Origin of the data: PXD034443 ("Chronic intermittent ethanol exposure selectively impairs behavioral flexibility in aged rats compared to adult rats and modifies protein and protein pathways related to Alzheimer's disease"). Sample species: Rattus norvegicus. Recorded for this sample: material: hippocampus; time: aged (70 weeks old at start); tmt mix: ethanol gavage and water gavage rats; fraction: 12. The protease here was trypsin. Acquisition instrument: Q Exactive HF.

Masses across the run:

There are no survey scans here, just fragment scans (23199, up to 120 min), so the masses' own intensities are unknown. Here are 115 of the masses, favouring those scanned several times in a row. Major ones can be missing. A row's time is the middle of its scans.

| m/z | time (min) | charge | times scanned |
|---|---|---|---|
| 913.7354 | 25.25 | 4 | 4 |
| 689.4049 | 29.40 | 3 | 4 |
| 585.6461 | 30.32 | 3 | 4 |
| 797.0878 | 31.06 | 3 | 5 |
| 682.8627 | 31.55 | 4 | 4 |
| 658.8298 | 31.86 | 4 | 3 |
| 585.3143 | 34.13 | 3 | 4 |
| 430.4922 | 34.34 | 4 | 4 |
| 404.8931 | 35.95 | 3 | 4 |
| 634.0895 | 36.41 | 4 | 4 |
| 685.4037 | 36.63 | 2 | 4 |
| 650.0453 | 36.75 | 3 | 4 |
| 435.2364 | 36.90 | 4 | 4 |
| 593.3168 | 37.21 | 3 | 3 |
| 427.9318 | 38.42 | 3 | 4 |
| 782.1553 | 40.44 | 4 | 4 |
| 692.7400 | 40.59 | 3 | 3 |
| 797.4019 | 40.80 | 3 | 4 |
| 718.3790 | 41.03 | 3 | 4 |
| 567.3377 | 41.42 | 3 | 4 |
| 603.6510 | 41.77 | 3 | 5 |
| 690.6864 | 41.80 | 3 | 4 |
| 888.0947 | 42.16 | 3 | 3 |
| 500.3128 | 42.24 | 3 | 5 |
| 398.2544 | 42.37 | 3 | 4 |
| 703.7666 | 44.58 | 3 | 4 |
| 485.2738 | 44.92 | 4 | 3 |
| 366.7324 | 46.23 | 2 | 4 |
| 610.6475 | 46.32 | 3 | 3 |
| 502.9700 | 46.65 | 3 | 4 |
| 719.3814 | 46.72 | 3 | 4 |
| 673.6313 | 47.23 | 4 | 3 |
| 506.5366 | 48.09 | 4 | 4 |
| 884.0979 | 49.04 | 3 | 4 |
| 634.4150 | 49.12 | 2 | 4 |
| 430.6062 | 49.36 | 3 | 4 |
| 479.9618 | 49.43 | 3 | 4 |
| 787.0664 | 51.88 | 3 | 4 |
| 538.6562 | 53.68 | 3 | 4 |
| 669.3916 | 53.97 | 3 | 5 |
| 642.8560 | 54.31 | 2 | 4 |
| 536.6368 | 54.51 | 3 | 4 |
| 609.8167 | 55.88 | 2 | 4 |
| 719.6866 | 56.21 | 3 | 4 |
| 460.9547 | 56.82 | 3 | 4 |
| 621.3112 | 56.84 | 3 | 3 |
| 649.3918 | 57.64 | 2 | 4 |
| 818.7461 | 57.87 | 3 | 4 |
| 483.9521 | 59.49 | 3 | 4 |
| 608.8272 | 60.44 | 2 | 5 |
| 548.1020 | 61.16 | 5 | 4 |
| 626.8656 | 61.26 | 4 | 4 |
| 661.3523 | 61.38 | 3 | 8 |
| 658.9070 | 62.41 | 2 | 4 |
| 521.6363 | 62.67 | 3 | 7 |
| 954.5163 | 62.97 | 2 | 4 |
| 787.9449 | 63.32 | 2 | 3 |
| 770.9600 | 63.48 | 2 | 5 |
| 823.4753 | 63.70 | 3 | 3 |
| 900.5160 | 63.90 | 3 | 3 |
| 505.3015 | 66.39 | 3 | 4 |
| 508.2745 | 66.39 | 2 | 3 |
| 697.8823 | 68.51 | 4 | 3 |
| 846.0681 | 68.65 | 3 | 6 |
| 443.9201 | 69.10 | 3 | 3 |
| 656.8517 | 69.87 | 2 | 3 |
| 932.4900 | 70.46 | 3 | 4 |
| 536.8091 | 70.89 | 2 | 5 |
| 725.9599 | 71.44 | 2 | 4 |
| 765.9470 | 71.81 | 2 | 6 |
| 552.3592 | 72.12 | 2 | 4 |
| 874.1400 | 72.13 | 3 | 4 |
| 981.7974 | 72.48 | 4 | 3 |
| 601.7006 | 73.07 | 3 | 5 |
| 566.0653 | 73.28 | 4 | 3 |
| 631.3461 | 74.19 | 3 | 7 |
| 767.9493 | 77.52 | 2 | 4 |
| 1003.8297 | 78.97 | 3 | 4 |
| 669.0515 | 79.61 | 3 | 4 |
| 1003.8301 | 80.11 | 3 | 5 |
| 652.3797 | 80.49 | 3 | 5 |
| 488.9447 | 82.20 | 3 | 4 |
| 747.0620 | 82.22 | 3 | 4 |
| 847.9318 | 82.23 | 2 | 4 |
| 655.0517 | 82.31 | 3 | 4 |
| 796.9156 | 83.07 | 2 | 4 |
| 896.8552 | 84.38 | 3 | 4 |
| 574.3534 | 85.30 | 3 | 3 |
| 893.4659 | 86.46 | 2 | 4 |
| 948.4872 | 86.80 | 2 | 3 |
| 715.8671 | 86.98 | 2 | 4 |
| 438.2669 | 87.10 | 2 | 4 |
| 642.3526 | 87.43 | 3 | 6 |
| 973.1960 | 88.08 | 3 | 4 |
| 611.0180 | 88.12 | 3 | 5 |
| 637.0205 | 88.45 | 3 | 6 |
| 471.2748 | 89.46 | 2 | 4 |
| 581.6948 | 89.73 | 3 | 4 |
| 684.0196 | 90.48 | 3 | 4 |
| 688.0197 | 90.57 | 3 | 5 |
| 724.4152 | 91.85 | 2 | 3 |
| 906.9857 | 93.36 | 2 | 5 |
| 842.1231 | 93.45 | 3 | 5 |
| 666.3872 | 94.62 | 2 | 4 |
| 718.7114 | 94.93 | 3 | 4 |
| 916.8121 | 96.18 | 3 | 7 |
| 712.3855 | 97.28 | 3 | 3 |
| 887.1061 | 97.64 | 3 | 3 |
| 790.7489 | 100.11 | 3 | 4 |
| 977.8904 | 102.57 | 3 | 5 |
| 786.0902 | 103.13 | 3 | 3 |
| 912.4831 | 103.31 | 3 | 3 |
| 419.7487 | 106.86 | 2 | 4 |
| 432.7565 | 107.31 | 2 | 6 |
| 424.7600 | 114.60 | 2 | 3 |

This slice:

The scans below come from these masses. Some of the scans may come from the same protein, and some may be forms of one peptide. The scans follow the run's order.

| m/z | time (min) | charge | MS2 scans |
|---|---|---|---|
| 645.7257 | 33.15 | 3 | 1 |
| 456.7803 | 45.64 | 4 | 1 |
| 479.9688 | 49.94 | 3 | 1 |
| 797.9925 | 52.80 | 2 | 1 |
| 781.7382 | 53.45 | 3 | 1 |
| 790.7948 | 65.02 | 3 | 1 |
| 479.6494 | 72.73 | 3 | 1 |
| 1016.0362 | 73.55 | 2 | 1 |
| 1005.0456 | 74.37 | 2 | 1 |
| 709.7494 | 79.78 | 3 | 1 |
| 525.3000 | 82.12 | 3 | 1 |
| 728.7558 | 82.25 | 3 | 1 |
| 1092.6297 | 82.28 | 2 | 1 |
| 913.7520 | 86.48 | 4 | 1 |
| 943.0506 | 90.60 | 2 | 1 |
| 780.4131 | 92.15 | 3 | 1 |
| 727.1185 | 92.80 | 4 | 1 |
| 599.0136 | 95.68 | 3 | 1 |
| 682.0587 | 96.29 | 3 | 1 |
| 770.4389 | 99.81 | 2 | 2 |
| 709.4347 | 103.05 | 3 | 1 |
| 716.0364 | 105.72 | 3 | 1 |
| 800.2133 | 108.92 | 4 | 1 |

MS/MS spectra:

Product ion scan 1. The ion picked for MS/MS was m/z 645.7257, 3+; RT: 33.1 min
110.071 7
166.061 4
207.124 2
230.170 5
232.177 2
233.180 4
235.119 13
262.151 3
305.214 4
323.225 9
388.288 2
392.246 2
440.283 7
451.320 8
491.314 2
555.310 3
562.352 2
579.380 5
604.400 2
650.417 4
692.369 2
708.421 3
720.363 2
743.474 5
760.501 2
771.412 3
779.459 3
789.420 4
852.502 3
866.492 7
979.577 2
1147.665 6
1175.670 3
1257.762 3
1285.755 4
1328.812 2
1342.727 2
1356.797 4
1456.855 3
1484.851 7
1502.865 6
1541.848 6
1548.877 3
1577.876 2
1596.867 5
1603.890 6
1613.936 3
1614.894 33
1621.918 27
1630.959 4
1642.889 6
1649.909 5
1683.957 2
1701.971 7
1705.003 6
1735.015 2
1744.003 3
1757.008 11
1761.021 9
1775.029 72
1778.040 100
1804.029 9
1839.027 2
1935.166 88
Annotated peaks: 451.320: y1 +K[+304.2071] | 579.380: y2 +Q | 650.417: y3 +A | 1175.670: y8 | 392.246: b1 +[+304.2071]-S | 491.314: b2 +V | 604.400: b3 +I | 760.501: b4 +R | 1285.755: b9 | 1356.797: b10 +A | 1484.851: b11 +Q | 562.352: y2-17 | 743.474: b4-17 | 1257.762: a9 | 1456.855: a11 | 1935.166: prec | 305.214: tag ion
Best match: [+304.2071]-SVIRPATQQAQK[+304.2071] (good)
Protein: cGMP-dependent protein kinase (Prkg1, A0A8I6A9E8)
Likely interfering peptide: [+304.2071]-PHSYPALSAEQK[+304.2071], 3+, precursor 646.03. Ions: 708.421: y3 | 779.459: y4 | 789.420: b4 | 866.492: y5 | 979.577: y6 | 1147.665: y8

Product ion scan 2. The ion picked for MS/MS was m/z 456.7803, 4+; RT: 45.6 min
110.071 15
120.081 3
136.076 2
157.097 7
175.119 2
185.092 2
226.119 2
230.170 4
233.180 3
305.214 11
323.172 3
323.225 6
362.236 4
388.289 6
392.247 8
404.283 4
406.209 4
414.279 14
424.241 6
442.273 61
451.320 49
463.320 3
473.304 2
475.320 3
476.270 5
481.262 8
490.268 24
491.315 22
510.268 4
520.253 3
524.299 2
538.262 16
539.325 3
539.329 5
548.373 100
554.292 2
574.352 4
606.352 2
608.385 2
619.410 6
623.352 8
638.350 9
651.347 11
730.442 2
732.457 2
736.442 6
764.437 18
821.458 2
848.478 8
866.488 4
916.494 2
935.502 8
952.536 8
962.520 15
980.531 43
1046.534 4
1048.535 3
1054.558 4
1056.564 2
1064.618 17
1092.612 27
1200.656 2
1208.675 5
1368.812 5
Annotated peaks: 451.320: y1 +K[+304.2071] | 548.373: y2 +P | 619.410: y3 +A | 442.273: b1 +[+304.2071]-H | 539.325: b2 +P | 764.437: b4 +PQ | 490.268: b6^2+ +TN | 1092.612: b7 +L | 424.241: b5-18^2+ | 481.262: b6-18^2+ | 414.279: a1 | 608.385: a3 | 736.442: a4 | 1064.618: a7 | 226.119: int(PQ) | 323.172: int(PPQ) | 538.262: int(PPQTN) | 554.292: int(PQTNL) | 651.347: int(PPQTNL) | 110.071: immonium H | 305.214: tag ion
Best match: [+304.2071]-HPPQTNLLAPK[+304.2071] (firm)
Protein: Protein-tyrosine kinase 2-beta (Ptk2b, P70600)

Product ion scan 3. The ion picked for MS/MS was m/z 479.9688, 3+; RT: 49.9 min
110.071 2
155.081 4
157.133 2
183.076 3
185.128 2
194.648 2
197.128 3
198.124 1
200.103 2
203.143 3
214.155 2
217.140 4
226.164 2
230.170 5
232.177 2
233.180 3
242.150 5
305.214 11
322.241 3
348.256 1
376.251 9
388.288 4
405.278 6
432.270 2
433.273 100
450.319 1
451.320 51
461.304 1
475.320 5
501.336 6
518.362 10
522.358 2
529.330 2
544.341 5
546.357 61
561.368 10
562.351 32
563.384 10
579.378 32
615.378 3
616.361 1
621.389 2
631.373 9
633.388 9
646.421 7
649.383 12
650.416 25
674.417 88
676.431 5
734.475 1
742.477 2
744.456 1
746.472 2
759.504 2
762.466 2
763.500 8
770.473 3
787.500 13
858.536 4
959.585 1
Annotated peaks: 451.320: y1 +K[+304.2071] | 226.164: y1^2+ | 522.358: y2 +A | 676.431: y4 +AT[-18.0106] | 376.251: b1 +[+304.2071]-A | 475.320: b2 +V | 562.351: b3 +S | 649.383: b4 +S | 762.466: b5 +L | 858.536: y6-18 | 544.341: b3-18 | 631.373: b4-18 | 744.456: b5-18 | 348.256: a1 | 621.389: a4 | 734.475: a5 | 305.214: tag ion
Best match: [+304.2071]-AVSSLAT[-18.0106]AK[+304.2071] (good)
Protein: Serine/threonine-protein kinase DCLK1 (Dclk1, A0A8I5ZWQ8)

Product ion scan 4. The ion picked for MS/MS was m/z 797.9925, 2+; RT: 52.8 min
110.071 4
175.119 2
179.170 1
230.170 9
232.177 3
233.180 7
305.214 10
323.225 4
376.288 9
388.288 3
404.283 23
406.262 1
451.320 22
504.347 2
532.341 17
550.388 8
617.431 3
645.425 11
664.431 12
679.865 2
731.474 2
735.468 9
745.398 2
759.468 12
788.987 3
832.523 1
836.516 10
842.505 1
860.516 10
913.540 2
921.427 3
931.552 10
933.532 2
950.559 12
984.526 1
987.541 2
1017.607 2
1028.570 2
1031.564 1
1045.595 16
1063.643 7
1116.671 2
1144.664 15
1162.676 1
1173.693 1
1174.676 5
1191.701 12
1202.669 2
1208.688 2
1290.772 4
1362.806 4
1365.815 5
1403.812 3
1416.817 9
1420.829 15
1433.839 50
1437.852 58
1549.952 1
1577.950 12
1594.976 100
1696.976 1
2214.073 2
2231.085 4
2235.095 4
Annotated peaks: 451.320: y1 +K[+304.2071] | 550.388: y2 +V | 664.431: y3 +N | 735.468: y4 +A | 836.516: y5 +T | 950.559: y6 +N | 1063.643: y7 +L | 1191.701: y8 +Q | 404.283: b1 +[+304.2071]-V | 532.341: b2 +Q | 645.425: b3 +L | 759.468: b4 +N | 860.516: b5 +T | 931.552: b6 +A | 1045.595: b7 +N | 1144.664: b8 +V | 933.532: y6-17 | 1173.693: y8-18 | 1174.676: y8-17 | 842.505: b5-18 | 913.540: b6-18 | 1028.570: b7-17 | 376.288: a1 | 504.347: a2 | 617.431: a3 | 731.474: a4 | 832.523: a5 | 1017.607: a7 | 1116.671: a8 | 788.987: prec-18^2+ | 1594.976: prec | 305.214: tag ion
Best match: [+304.2071]-VQLNTANVK[+304.2071] (firm)
Protein: Small ribosomal subunit protein mS31 (Mrps31, B0BN56)

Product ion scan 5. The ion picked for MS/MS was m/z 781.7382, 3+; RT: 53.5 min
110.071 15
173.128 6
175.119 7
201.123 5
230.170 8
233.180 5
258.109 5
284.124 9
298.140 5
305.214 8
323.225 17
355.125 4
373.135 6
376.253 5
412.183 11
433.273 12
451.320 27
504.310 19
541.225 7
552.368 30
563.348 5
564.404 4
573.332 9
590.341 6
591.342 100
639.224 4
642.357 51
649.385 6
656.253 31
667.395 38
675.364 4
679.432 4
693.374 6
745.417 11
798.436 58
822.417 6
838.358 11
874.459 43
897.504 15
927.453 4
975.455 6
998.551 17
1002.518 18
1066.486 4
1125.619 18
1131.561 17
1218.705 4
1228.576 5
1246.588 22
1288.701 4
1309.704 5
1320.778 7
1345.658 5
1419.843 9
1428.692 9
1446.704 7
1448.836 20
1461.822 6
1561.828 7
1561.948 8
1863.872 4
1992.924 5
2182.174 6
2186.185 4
Annotated peaks: 451.320: y1 +K[+304.2071] | 552.368: y2 +T | 667.395: y3 +D | 798.436: y4 +M | 897.504: y5 +V | 998.551: y6 +T | 433.273: b1 +[+304.2071]-Q | 504.310: b2 +A | 591.342: b3 +S | 745.417: b5 +PG | 874.459: b6 +E | 1002.518: b7 +Q | 1131.561: b8 +E | 1246.588: b9 +D | 1345.658: b10 +V | 1446.704: b11 +T | 649.385: y3-18 | 573.332: b3-18 | 1228.576: b9-18 | 1428.692: b11-18 | 563.348: a3 | 173.128: int(VT-28) | 201.123: int(VT) | 258.109: int(EQ) | 284.124: int(PGE) | 355.125: int(QED-18) | 373.135: int(QED) | 412.183: int(PGEQ) | 541.225: int(PGEQE) | 656.253: int(PGEQED) | 305.214: tag ion
Best match: [+304.2071]-QASPGEQEDVTVMDTK[+304.2071] (firm)
Protein: Inositol 1,4,5-trisphosphate-gated calcium channel ITPR2 (Itpr2, P29995)

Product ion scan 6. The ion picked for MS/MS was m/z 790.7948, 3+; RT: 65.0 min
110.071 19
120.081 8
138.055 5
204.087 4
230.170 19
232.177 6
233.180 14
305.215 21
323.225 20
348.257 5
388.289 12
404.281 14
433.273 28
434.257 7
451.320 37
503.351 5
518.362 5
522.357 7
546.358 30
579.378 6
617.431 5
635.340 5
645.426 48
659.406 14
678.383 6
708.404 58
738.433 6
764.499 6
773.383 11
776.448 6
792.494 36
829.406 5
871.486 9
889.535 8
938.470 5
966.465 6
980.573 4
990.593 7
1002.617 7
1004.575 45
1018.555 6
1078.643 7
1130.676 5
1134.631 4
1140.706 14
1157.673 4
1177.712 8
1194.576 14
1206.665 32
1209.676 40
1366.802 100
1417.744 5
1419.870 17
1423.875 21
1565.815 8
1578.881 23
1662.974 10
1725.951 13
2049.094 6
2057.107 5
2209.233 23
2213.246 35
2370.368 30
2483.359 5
Annotated peaks: 451.320: y1 +K[+304.2071] | 708.404: y3 +PC[+57.0215] | 1140.706: y4 +K[+304.2071] | 1366.802: y6 +PE | 1578.881: y8 +PD | 1725.951: y9 +F | 433.273: b1 +[+304.2071]-Q | 546.358: b2 +L | 645.426: b3 +V | 792.494: b4 +F | 1004.575: b6 +PD | 1662.974: b9 +PEK[+304.2071] | 518.362: a2 | 617.431: a3 | 764.499: a4 | 2370.368: prec | 659.406: int(PEK[+304.2071]) | 871.486: int(PDPEK[+304.2071]) | 120.081: immonium F | 305.215: tag ion
Best match: [+304.2071]-QLVFPDPEK[+304.2071]PC[+57.0215]K[+304.2071] (firm)
Protein: ATPase Get3 (Get3, G3V9T7)

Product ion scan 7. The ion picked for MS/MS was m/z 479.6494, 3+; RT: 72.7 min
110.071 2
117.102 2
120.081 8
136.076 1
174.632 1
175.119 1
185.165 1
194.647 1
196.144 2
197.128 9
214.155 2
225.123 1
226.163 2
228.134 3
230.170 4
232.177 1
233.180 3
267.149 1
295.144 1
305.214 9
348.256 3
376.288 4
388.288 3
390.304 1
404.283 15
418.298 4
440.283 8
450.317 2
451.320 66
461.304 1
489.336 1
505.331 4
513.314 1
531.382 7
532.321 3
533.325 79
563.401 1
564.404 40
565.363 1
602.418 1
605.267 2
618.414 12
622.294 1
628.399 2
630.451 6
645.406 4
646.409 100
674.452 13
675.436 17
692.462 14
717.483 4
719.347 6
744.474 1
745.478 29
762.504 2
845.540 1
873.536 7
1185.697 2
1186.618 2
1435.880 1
Annotated peaks: 451.320: y1 +K[+304.2071] | 226.163: y1^2+ | 564.404: y2 +L | 692.462: y3 +Q | 404.283: b1 +[+304.2071]-V | 533.325: b2 +E | 646.409: b3 +L | 745.478: b4 +V | 873.536: b5 +Q | 674.452: y3-18 | 675.436: y3-17 | 628.399: b3-18 | 376.288: a1 | 505.331: a2 | 618.414: a3 | 717.483: a4 | 845.540: a5 | 228.134: int(VQ) | 305.214: tag ion
Best match: [+304.2071]-VELVQLK[+304.2071] (firm)
Protein: cGMP-dependent protein kinase (Prkg1, A0A8I6A9E8)

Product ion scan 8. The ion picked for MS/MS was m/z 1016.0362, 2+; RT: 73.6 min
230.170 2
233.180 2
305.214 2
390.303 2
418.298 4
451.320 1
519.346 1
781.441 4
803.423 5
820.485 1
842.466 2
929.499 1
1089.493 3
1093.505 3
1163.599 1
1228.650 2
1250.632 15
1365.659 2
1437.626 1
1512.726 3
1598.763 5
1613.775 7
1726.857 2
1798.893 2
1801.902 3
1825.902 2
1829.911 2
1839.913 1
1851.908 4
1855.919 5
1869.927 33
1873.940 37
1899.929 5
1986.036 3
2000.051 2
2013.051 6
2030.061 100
Annotated peaks: no assignments
Best match: unassigned

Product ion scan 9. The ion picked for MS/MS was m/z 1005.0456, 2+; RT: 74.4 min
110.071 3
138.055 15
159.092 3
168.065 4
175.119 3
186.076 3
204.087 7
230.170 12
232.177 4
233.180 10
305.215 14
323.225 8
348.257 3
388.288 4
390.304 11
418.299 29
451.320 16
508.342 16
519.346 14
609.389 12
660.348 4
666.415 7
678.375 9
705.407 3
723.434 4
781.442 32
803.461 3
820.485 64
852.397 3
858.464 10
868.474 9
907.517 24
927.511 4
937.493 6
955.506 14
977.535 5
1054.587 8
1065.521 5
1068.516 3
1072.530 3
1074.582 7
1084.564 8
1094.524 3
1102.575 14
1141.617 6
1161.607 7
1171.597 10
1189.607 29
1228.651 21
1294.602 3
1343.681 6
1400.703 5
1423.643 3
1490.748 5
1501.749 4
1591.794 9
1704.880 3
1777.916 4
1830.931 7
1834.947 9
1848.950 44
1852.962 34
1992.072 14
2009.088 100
Annotated peaks: 451.320: y1 +K[+304.2071] | 508.342: y2 +G | 609.389: y3 +T | 723.434: y4 +N | 820.485: y5 +P | 907.517: y6 +S | 1054.587: y7 +F | 1141.617: y8 +S | 1228.651: y9 +S | 1343.681: y10 +D | 1490.748: y11 +F | 1591.794: y12 +T | 418.299: b1 +[+304.2071]-L | 519.346: b2 +T | 666.415: b3 +F | 781.442: b4 +D | 868.474: b5 +S | 955.506: b6 +S | 1102.575: b7 +F | 1189.607: b8 +S | 1400.703: b10 +PN | 1501.749: b11 +T | 803.461: y5-17 | 937.493: b6-18 | 1084.564: b7-18 | 1171.597: b8-18 | 390.304: a1 | 927.511: a6 | 1074.582: a7 | 1161.607: a8 | 2009.088: prec | 305.215: tag ion
Best match: [+304.2071]-LTFDSSFSPNTGK[+304.2071] (firm)
Protein: Non-selective voltage-gated ion channel VDAC1 (Vdac1, Q9Z2L0)

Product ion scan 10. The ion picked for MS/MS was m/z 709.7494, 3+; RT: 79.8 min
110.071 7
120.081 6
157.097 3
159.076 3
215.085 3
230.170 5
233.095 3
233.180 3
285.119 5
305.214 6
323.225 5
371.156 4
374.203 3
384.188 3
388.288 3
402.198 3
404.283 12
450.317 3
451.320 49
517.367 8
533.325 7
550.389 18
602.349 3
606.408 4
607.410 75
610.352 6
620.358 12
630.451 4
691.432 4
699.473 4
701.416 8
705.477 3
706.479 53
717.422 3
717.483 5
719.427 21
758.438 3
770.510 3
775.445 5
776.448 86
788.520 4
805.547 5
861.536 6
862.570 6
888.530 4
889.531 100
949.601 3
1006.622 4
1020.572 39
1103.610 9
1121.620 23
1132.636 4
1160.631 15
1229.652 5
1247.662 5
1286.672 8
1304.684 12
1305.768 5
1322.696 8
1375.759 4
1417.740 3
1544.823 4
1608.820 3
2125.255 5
Annotated peaks: 451.320: y1 +K[+304.2071] | 550.389: y2 +V | 607.410: y3 +G | 706.479: y4 +V | 805.547: y5 +V | 862.570: y6 +G | 949.601: y7 +S | 1006.622: y8 +G | 404.283: b1 +[+304.2071]-V | 533.325: b2 +E | 620.358: b3 +S | 719.427: b4 +V | 776.448: b5 +G | 889.531: b6 +L | 1020.572: b7 +M | 1121.620: b8 +T | 1322.696: b11 +GSG | 788.520: y5-17 | 602.349: b3-18 | 701.416: b4-18 | 758.438: b5-18 | 1103.610: b8-18 | 1160.631: b9-18 | 1247.662: b10-18 | 1304.684: b11-18 | 691.432: a4 | 861.536: a6 | 157.097: int(VG) | 159.076: int(TG) | 215.085: int(MT-18) | 233.095: int(MT) | 305.214: tag ion
Best match: [+304.2071]-VESVGLMTGSGVVGVK[+304.2071] (firm)
Protein: Multifunctional protein CAD (Cad, A0A8I5ZMM2)

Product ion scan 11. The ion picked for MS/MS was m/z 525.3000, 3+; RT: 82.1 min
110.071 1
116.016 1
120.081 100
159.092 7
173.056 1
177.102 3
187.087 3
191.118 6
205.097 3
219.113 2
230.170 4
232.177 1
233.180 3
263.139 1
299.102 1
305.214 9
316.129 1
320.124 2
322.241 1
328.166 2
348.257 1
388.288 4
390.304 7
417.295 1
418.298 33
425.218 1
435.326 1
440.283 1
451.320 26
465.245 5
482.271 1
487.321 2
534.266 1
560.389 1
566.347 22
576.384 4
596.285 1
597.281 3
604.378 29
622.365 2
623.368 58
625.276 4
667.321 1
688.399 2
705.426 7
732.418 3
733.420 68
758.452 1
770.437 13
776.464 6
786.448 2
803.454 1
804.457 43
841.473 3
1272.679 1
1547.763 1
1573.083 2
Annotated peaks: 451.320: y1 +K[+304.2071] | 566.347: y2 +D | 623.368: y3 +G | 770.437: y4 +F | 841.473: y5 +A | 418.298: b1 +[+304.2071]-L | 604.378: b2 +W | 733.420: b3 +E | 804.457: b4 +A | 786.448: b4-18 | 390.304: a1 | 576.384: a2 | 705.426: a3 | 776.464: a4 | 173.056: int(GD) | 177.102: int(FG-28) | 191.118: int(AF-28) | 205.097: int(FG) | 219.113: int(AF) | 316.129: int(WE) | 320.124: int(FGD) | 120.081: immonium F | 159.092: immonium W | 305.214: tag ion
Best match: [+304.2071]-LWEAFGDK[+304.2071] (firm)
Protein: Autophagy-related protein 16-1 (Atg16l1, A0A0G2K9U6)

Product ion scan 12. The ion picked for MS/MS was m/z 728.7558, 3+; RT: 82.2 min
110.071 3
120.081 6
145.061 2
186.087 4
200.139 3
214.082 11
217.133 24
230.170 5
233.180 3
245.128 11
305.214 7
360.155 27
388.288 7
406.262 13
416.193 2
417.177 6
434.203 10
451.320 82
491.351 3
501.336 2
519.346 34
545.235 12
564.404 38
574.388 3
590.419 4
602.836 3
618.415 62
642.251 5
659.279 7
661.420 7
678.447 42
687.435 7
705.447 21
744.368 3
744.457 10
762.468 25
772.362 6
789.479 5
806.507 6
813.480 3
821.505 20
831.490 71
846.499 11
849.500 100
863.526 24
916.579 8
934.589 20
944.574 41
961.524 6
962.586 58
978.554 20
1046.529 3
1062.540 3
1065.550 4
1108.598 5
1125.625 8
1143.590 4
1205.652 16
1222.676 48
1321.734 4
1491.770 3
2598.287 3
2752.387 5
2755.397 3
Annotated peaks: 451.320: y1 +K[+304.2071] | 564.404: y2 +L | 678.447: y3 +N | 806.507: y4 +Q | 863.526: y5 +G | 978.554: y6 +D | 1125.625: y7 +F | 1222.676: y8 +P | 406.262: b1 +[+304.2071]-T | 519.346: b2 +L | 618.415: b3 +V | 705.447: b4 +S | 762.468: b5 +G | 849.500: b6 +S | 962.586: b7 +L | 1321.734: b10 +PFD | 661.420: y3-17 | 789.479: y4-17 | 846.499: y5-17 | 961.524: y6-17 | 1108.598: y7-17 | 1205.652: y8-17 | 602.836: y8-18^2+ | 501.336: b2-18 | 687.435: b4-18 | 744.457: b5-18 | 831.490: b6-18 | 944.574: b7-18 | 491.351: a2 | 590.419: a3 | 821.505: a6 | 934.589: a7 | 145.061: int(SG) | 186.087: int(GQ) | 217.133: int(PF-28) | 245.128: int(PF) | 360.155: int(PFD) | 417.177: int(PFDG) | 545.235: int(PFDGQ) | 659.279: int(PFDGQN) | 120.081: immonium F | 305.214: tag ion
Best match: [+304.2071]-TLVSGSLPFDGQNLK[+304.2071] (firm)
Protein: MAP/microtubule affinity-regulating kinase 3 (Mark3, Q8VHF0) (or a close relative)

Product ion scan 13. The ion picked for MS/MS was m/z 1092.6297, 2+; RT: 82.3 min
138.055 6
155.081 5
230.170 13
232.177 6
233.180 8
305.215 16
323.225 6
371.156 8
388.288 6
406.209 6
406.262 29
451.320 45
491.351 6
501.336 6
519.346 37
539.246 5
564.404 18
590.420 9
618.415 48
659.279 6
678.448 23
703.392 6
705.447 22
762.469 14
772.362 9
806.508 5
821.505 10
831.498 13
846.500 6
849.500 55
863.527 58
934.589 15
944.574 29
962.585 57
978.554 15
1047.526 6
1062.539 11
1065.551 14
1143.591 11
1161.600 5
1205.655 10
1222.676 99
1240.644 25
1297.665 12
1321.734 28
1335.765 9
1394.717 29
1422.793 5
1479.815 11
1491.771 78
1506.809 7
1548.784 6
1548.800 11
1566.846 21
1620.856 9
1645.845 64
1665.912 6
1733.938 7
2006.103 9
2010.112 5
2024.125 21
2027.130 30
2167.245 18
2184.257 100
Same neutral mass as scan 12, at another charge and at about the same time. Shared peaks include scan 12's b10, y1, y2, y3, y4, y5, y6 and y8.
Annotated peaks: 451.320: y1 +K[+304.2071] | 564.404: y2 +L | 678.448: y3 +N | 806.508: y4 +Q | 863.527: y5 +G | 978.554: y6 +D | 1222.676: y8 +PF | 1335.765: y9 +L | 1422.793: y10 +S | 1479.815: y11 +G | 1566.846: y12 +S | 1665.912: y13 +V | 406.262: b1 +[+304.2071]-T | 519.346: b2 +L | 618.415: b3 +V | 705.447: b4 +S | 762.469: b5 +G | 849.500: b6 +S | 962.585: b7 +L | 1321.734: b10 +PFD | 1506.809: b12 +GQ | 1620.856: b13 +N | 1733.938: b14 +L | 846.500: y5-17 | 1205.655: y8-17 | 703.392: y10-17^2+ | 501.336: b2-18 | 944.574: b7-18 | 491.351: a2 | 590.420: a3 | 821.505: a6 | 934.589: a7 | 2184.257: prec | 659.279: int(PFDGQN) | 305.215: tag ion
Best match: [+304.2071]-TLVSGSLPFDGQNLK[+304.2071] (firm)
Protein: MAP/microtubule affinity-regulating kinase 3 (Mark3, Q8VHF0) (or a close relative)

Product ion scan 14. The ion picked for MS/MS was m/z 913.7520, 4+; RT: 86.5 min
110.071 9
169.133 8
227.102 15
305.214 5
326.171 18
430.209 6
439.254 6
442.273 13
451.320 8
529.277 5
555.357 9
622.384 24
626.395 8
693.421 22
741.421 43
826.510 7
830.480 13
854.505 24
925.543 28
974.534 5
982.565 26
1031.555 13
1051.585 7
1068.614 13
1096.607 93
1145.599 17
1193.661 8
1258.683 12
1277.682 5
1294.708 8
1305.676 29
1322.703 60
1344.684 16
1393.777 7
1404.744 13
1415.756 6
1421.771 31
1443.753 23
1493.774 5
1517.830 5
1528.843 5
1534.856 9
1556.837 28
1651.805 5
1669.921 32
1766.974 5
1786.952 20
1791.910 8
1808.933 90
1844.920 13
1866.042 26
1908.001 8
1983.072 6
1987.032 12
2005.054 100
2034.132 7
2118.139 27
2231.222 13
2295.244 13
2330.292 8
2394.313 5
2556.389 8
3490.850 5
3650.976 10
Annotated peaks: no assignments
Best match: no confident match

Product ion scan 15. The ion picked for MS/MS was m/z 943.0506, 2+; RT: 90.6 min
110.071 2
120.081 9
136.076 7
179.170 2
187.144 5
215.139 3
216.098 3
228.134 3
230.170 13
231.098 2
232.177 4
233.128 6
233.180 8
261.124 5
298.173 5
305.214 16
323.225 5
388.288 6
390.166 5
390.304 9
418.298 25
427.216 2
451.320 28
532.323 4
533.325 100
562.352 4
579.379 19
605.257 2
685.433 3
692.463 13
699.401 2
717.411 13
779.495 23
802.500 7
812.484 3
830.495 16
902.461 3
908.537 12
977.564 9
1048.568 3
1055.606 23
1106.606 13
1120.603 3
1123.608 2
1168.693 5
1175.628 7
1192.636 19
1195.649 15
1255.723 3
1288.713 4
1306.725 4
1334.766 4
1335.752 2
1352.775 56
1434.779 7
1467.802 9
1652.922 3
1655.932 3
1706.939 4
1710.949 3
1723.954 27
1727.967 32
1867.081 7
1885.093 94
Annotated peaks: 451.320: y1 +K[+304.2071] | 579.379: y2 +Q | 692.463: y3 +L | 779.495: y4 +S | 908.537: y5 +E | 1055.606: y6 +F | 1168.693: y7 +I | 1255.723: y8 +S | 1352.775: y9 +P | 1467.802: y10 +D | 418.298: b1 +[+304.2071]-L | 533.325: b2 +D | 717.411: b4 +PS | 830.495: b5 +I | 977.564: b6 +F | 1106.606: b7 +E | 1306.725: b9 +SL | 1434.779: b10 +Q | 562.352: y2-17 | 1334.766: y9-18 | 1335.752: y9-17 | 699.401: b4-18 | 812.484: b5-18 | 1175.628: b8-18 | 1288.713: b9-18 | 390.304: a1 | 802.500: a5 | 1885.093: prec | 120.081: immonium F | 305.214: tag ion
Best match: [+304.2071]-LDPSIFESLQK[+304.2071] (firm)
Protein: RuvB-like 1 (Ruvbl1, P60123)

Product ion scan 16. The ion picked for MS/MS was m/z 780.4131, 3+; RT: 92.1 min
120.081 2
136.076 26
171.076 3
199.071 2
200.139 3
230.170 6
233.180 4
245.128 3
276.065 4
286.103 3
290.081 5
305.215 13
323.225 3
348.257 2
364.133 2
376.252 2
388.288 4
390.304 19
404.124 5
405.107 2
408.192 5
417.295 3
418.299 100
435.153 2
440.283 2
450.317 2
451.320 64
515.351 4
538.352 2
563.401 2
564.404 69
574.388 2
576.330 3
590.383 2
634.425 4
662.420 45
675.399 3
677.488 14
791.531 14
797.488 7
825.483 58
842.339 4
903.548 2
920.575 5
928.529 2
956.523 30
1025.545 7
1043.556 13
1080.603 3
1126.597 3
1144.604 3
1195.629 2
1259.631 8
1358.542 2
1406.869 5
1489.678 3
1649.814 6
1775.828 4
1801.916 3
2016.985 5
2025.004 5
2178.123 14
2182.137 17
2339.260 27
Annotated peaks: 451.320: y1 +K[+304.2071] | 564.404: y2 +L | 677.488: y3 +L | 791.531: y4 +N | 920.575: y5 +E | 1080.603: y6 +C[+57.0215] | 1195.629: y7 +D | 418.299: b1 +[+304.2071]-I | 515.351: b2 +P | 662.420: b3 +F | 825.483: b4 +Y | 956.523: b5 +M | 1043.556: b6 +S | 1144.604: b7 +T | 1259.631: b8 +D | 1775.828: b12 | 903.548: y5-17 | 1025.545: b6-18 | 1126.597: b7-18 | 390.304: a1 | 634.425: a3 | 797.488: a4 | 928.529: a5 | 245.128: int(PF) | 276.065: int(DC[+57.0215]) | 290.081: int(C[+57.0215]E) | 404.124: int(C[+57.0215]EN) | 405.107: int(DC[+57.0215]E) | 408.192: int(PFY) | 435.153: int(MSTD) | 120.081: immonium F | 136.076: immonium Y | 305.215: tag ion
Best match: [+304.2071]-IPFYMSTDC[+57.0215]ENLLK[+304.2071] (firm)
Protein: MAP/microtubule affinity-regulating kinase 3 (Mark3, Q8VHF0) (or a close relative)

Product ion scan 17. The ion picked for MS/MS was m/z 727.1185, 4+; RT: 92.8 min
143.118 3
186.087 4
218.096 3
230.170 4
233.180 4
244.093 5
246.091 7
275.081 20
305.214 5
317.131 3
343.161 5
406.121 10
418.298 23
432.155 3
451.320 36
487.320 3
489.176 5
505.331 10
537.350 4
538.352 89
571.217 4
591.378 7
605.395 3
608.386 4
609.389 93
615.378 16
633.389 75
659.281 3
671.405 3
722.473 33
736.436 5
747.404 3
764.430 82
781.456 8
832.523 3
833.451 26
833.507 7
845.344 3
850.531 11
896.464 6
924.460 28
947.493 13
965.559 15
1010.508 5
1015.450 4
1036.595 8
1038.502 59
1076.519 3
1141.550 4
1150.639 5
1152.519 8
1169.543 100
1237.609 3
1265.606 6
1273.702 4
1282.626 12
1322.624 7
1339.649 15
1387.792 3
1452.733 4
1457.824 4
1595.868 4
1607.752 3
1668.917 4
Annotated peaks: 451.320: y1 +K[+304.2071] | 538.352: y2 +S | 609.389: y3 +A | 722.473: y4 +L | 850.531: y5 +Q | 965.559: y6 +D | 1036.595: y7 +A | 1150.639: y8 +N | 418.298: b1 +[+304.2071]-I | 505.331: b2 +S | 633.389: b3 +Q | 764.430: b4 +M | 924.460: b5 +C[+57.0215] | 1038.502: b6 +N | 1169.543: b7 +M | 1282.626: b8 +L | 1339.649: b9 +G | 1452.733: b10 +L | 591.378: y3-18 | 832.523: y5-18 | 833.507: y5-17 | 487.320: b2-18 | 615.378: b3-18 | 747.404: b4-17 | 1152.519: b7-17 | 1265.606: b8-17 | 1322.624: b9-17 | 1607.752: b12-17 | 605.395: a3 | 736.436: a4 | 896.464: a5 | 1010.508: a6 | 1141.550: a7 | 186.087: int(NA) | 218.096: int(NM-28) | 244.093: int(DQ) | 246.091: int(NM) | 275.081: int(C[+57.0215]N) | 343.161: int(GLGD) | 406.121: int(MC[+57.0215]N) | 432.155: int(DMNA) | 305.214: tag ion
Best match: [+304.2071]-ISQMC[+57.0215]NMLGLGDMNADQLASK[+304.2071] (firm)
Protein: ATPase Get3 (Get3, G3V9T7)

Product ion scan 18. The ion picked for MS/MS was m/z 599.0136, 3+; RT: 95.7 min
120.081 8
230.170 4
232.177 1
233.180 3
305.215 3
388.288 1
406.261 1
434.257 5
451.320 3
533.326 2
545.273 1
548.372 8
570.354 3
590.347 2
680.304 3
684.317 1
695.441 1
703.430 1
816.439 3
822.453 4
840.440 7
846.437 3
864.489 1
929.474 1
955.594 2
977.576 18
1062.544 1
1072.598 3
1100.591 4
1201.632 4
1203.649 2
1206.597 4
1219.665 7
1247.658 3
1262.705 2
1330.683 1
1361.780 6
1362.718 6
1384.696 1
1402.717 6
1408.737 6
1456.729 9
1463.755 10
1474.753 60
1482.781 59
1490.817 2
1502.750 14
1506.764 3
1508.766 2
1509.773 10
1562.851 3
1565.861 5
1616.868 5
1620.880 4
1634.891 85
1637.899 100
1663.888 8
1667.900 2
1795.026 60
Annotated peaks: 451.320: y1 +K[+304.2071] | 548.372: y2 +P | 695.441: y3 +F | 955.594: y5 +LF | 1262.705: y8 +GLD[+21.9819] | 1361.780: y9 +V | 434.257: b1 +[+304.2071]-E | 533.326: b2 +V | 590.347: b3 +G | 703.430: b4 +L | 840.440: b5 +D[+21.9819] | 1100.591: b7 +LF | 1247.658: b8 +F | 406.261: a1 | 1072.598: a7 | 1219.665: a8 | 1795.026: prec | 120.081: immonium F | 305.215: tag ion
Best match: [+304.2071]-EVGLDLFFPK[+304.2071] with a sodium ion in place of a proton (+21.982 Da); the site is not settled (tentative)
Protein: Protein-tyrosine kinase 2-beta (Ptk2b, P70600), if the peptide is right

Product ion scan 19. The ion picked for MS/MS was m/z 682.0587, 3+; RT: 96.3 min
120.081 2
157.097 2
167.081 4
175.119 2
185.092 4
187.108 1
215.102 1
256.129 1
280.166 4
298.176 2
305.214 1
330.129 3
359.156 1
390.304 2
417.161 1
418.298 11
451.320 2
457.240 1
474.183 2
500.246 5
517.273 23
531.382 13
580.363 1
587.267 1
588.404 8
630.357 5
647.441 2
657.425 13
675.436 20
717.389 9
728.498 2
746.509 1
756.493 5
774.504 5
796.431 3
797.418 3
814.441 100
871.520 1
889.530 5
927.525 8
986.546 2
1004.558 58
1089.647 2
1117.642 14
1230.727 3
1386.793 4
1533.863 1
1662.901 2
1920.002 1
Annotated peaks: 175.119: y1 +R | 517.273: y5 | 630.357: y6 +L | 717.389: y7 +S | 814.441: y8 +P | 927.525: y9 +L | 418.298: b1 +[+304.2071]-L | 531.382: b2 +I | 588.404: b3 +G | 675.436: b4 +S | 774.504: b5 +V | 889.530: b6 +D | 1004.558: b7 +D | 1117.642: b8 +L | 1230.727: b9 +L | 500.246: y5-17 | 796.431: y8-18 | 797.418: y8-17 | 657.425: b4-18 | 756.493: b5-18 | 871.520: b6-18 | 986.546: b7-18 | 390.304: a1 | 647.441: a4 | 746.509: a5 | 1089.647: a8 | 157.097: int(PS-28) | 167.081: int(PS-18) | 185.092: int(PS) | 187.108: int(SV) | 215.102: int(VD) | 256.129: int(PAS) | 280.166: int(LPS-18) | 298.176: int(LPS) | 330.129: int(VDD) | 359.156: int(GSVD) | 417.161: int(SVDD) | 305.214: tag ion
Best match: [+304.2071]-LIGSVDDLLPSLPASSR (firm)
Protein: Protein-tyrosine kinase 2-beta (Ptk2b, P70600)

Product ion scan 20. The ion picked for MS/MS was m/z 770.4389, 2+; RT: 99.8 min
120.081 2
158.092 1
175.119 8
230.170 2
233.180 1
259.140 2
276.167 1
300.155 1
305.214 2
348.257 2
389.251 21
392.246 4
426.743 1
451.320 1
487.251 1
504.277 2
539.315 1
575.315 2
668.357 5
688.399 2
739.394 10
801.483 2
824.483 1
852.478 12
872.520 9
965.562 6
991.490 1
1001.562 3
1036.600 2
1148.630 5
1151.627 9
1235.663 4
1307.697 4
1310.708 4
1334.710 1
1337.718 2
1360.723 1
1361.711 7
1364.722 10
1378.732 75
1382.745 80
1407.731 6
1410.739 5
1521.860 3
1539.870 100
Annotated peaks: 175.119: y1 +R | 276.167: y2 +T | 389.251: y3 +L | 504.277: y4 +D | 575.315: y5 +A | 688.399: y6 +L | 801.483: y7 +L | 872.520: y8 +A | 1001.562: y9 +E | 1148.630: y10 +F | 392.246: b1 +[+304.2071]-S | 539.315: b2 +F | 668.357: b3 +E | 739.394: b4 +A | 852.478: b5 +L | 965.562: b6 +L | 1036.600: b7 +A | 1151.627: b8 +D | 158.092: y1-17 | 259.140: y2-17 | 487.251: y4-17 | 824.483: a5 | 1539.870: prec | 300.155: int(LAD) | 120.081: immonium F | 305.214: tag ion
Best match: [+304.2071]-SFEALLADLTR (firm)
Protein: Serine/threonine-protein kinase DCLK1 (Dclk1, A0A8I5ZWQ8)

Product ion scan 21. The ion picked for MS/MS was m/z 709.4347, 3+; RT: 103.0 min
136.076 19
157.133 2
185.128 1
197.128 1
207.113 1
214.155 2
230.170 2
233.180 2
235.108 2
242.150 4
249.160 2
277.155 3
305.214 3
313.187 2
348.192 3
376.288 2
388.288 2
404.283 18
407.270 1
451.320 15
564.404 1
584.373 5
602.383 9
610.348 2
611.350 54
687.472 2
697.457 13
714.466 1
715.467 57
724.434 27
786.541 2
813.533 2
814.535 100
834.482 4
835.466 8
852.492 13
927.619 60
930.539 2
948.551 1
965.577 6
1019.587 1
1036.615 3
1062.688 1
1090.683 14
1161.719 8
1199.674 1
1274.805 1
Annotated peaks: 451.320: y1 +K[+304.2071] | 611.350: y2 +C[+57.0215] | 724.434: y3 +I | 852.492: y4 +Q | 965.577: y5 +L | 1036.615: y6 +A | 1199.674: y7 +Y | 404.283: b1 +[+304.2071]-V | 602.383: b3 +PT | 715.467: b4 +L | 814.535: b5 +V | 927.619: b6 +L | 1090.683: b7 +Y | 1161.719: b8 +A | 1274.805: b9 +L | 834.482: y4-18 | 835.466: y4-17 | 948.551: y5-17 | 1019.587: y6-17 | 584.373: b3-18 | 697.457: b4-18 | 376.288: a1 | 687.472: a4 | 786.541: a5 | 1062.688: a7 | 157.133: int(AL-28) | 185.128: int(AL) | 207.113: int(YA-28) | 214.155: int(LQ-28) | 235.108: int(YA) | 242.150: int(LQ) | 249.160: int(LY-28) | 277.155: int(LY) | 313.187: int(ALQ) | 348.192: int(LYA) | 136.076: immonium Y | 305.214: tag ion
Best match: [+304.2071]-VPTLVLYALQIC[+57.0215]K[+304.2071] (firm)
Protein: Protein-tyrosine kinase 2-beta (Ptk2b, P70600)

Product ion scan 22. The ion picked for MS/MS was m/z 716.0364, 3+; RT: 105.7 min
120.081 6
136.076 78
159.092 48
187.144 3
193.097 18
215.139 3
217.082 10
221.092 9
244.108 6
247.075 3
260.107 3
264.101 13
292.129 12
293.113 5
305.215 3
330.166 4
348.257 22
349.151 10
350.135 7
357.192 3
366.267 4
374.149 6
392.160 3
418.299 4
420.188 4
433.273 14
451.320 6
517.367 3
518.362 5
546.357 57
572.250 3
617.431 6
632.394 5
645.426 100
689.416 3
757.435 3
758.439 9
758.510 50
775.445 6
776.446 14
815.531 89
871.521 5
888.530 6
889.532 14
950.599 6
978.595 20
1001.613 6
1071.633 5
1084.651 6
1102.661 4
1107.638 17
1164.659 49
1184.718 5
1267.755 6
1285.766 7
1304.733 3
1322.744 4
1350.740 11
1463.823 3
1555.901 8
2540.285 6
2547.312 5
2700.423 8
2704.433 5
Annotated peaks: 264.101: y2 +MN | 392.160: y3 +Q | 433.273: b2 +[+304.2071]-GA | 546.357: b3 +L | 645.426: b4 +V | 758.510: b5 +L | 815.531: b6 +G | 978.595: b7 +Y | 1107.638: b8 +E | 1164.659: b9 +G | 1350.740: b10 +W | 1463.823: b11 +L | 247.075: y2-17 | 374.149: y3-18 | 518.362: a3 | 617.431: a4 | 950.599: a7 | 1322.744: a10 | 193.097: int(GY-28) | 221.092: int(GY) | 244.108: int(GW) | 260.107: int(QM) | 292.129: int(YQ) | 293.113: int(YE) | 349.151: int(GYQ) | 350.135: int(GYE) | 357.192: int(GWL) | 420.188: int(AGYQ) | 136.076: immonium Y | 159.092: immonium W | 305.215: tag ion
Best match: [+304.2071]-GALVLGYEGWLAGYQMN (firm)
Protein: Non-selective voltage-gated ion channel VDAC1 (Vdac1, Q9Z2L0)

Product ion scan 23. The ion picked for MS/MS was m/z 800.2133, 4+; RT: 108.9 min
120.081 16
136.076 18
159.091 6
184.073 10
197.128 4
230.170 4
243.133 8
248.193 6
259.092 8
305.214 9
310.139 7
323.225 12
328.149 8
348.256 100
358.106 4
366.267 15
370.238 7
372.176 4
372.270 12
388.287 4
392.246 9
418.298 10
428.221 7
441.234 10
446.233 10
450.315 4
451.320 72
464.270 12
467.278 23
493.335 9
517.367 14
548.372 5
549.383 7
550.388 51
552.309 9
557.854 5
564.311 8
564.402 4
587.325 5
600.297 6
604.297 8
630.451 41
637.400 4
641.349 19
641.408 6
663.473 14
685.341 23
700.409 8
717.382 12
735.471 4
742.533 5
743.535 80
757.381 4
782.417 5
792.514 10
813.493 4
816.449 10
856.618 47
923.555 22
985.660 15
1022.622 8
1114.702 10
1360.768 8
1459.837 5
Annotated peaks: 451.320: y1 +K[+304.2071] | 550.388: y2 +V | 663.473: y3 +L | 792.514: y4 +E | 923.555: y5 +M | 1022.622: y6 +V | 418.298: b1 +[+304.2071]-I | 517.367: b2 +V | 630.451: b3 +L | 743.535: b4 +L | 856.618: b5 +I | 985.660: b6 +E | 1114.702: b7 +E | 1360.768: b9 +MD | 1459.837: b10 +V | 197.128: int(VP) | 243.133: int(IE) | 259.092: int(EE) | 310.139: int(PTE-18) | 328.149: int(PTE) | 372.176: int(IEE) | 441.234: int(PTEL) | 604.297: int(PTELY) | 717.382: int(PTELYL) | 136.076: immonium Y | 305.214: tag ion
Best match: [+304.2071]-IVLLIEEMDVPTELYLVMELVK[+304.2071] (firm)
Protein: Serine/threonine-protein kinase DCLK1 (Dclk1, A0A8I5ZWQ8)

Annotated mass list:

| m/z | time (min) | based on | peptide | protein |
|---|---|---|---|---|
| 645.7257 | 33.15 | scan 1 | [+304.2071]-SVIRPATQQAQK[+304.2071] | Prkg1 |
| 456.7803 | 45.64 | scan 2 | [+304.2071]-HPPQTNLLAPK[+304.2071] | Ptk2b |
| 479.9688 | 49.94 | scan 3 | [+304.2071]-AVSSLAT[-18.0106]AK[+304.2071] | Dclk1 |
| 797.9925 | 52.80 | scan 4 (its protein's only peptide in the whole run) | [+304.2071]-VQLNTANVK[+304.2071] | Mrps31 (rests on one peptide) |
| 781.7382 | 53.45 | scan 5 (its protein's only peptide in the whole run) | [+304.2071]-QASPGEQEDVTVMDTK[+304.2071] | Itpr2 (rests on one peptide) |
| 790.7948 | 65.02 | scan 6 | [+304.2071]-QLVFPDPEK[+304.2071]PC[+57.0215]K[+304.2071] | Get3 |
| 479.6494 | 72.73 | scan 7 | [+304.2071]-VELVQLK[+304.2071] | Prkg1 |
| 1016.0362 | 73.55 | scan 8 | unassigned | - |
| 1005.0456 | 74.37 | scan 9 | [+304.2071]-LTFDSSFSPNTGK[+304.2071] | Vdac1 |
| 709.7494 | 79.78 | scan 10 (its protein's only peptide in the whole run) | [+304.2071]-VESVGLMTGSGVVGVK[+304.2071] | Cad (rests on one peptide) |
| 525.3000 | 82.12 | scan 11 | [+304.2071]-LWEAFGDK[+304.2071] | Atg16l1 |
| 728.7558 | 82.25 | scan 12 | [+304.2071]-TLVSGSLPFDGQNLK[+304.2071] | Mark3 (or a close relative) |
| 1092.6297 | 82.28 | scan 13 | [+304.2071]-TLVSGSLPFDGQNLK[+304.2071] | Mark3 (or a close relative) |
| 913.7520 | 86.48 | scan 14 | unassigned | - |
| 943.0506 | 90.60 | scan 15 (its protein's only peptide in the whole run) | [+304.2071]-LDPSIFESLQK[+304.2071] | Ruvbl1 (rests on one peptide) |
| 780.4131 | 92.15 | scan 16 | [+304.2071]-IPFYMSTDC[+57.0215]ENLLK[+304.2071] | Mark3 (or a close relative) |
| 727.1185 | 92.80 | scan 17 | [+304.2071]-ISQMC[+57.0215]NMLGLGDMNADQLASK[+304.2071] | Get3 |
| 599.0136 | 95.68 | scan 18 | [+304.2071]-EVGLDLFFPK[+304.2071], carrying a sodium ion in place of a proton (+21.982 Da) at an undetermined site (only a guess) | Ptk2b, if the peptide is right |
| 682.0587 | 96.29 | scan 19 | [+304.2071]-LIGSVDDLLPSLPASSR | Ptk2b |
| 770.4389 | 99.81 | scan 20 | [+304.2071]-SFEALLADLTR | Dclk1 |
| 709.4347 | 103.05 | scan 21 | [+304.2071]-VPTLVLYALQIC[+57.0215]K[+304.2071] | Ptk2b |
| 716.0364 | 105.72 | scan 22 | [+304.2071]-GALVLGYEGWLAGYQMN | Vdac1 |
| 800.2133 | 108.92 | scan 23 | [+304.2071]-IVLLIEEMDVPTELYLVMELVK[+304.2071] | Dclk1 |

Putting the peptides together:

- Scans 1 and 7: 2 peptides of cGMP-dependent protein kinase (Prkg1, A0A8I6A9E8). These scans cover residues 51-62 and 389-395 of its 686 residues.
- Scans 2, 19 and 21: 3 peptides of Protein-tyrosine kinase 2-beta (Ptk2b, P70600). These scans cover residues 523-535, 724-734 and 920-936 of its 1009 residues. Scan 18 may belong here too.
- Scans 3, 20 and 23: 3 peptides of Serine/threonine-protein kinase DCLK1 (Dclk1, A0A8I5ZWQ8). These scans cover residues 83-93, 162-170 and 464-485 of its 756 residues.
- Scans 6 and 17: 2 peptides of ATPase Get3 (Get3, G3V9T7). These scans cover residues 201-221 and 279-290 of its 348 residues.
- Scans 9 and 22: 2 peptides of Non-selective voltage-gated ion channel VDAC1 (Vdac1, Q9Z2L0). These scans cover residues 97-109 and 140-156 of its 283 residues.
- Scans 12, 13 and 16: 2 peptides of MAP/microtubule affinity-regulating kinase 3 (Mark3, Q8VHF0). These scans cover residues 245-259 and 272-285 of its 797 residues. Each could also come from a close relative.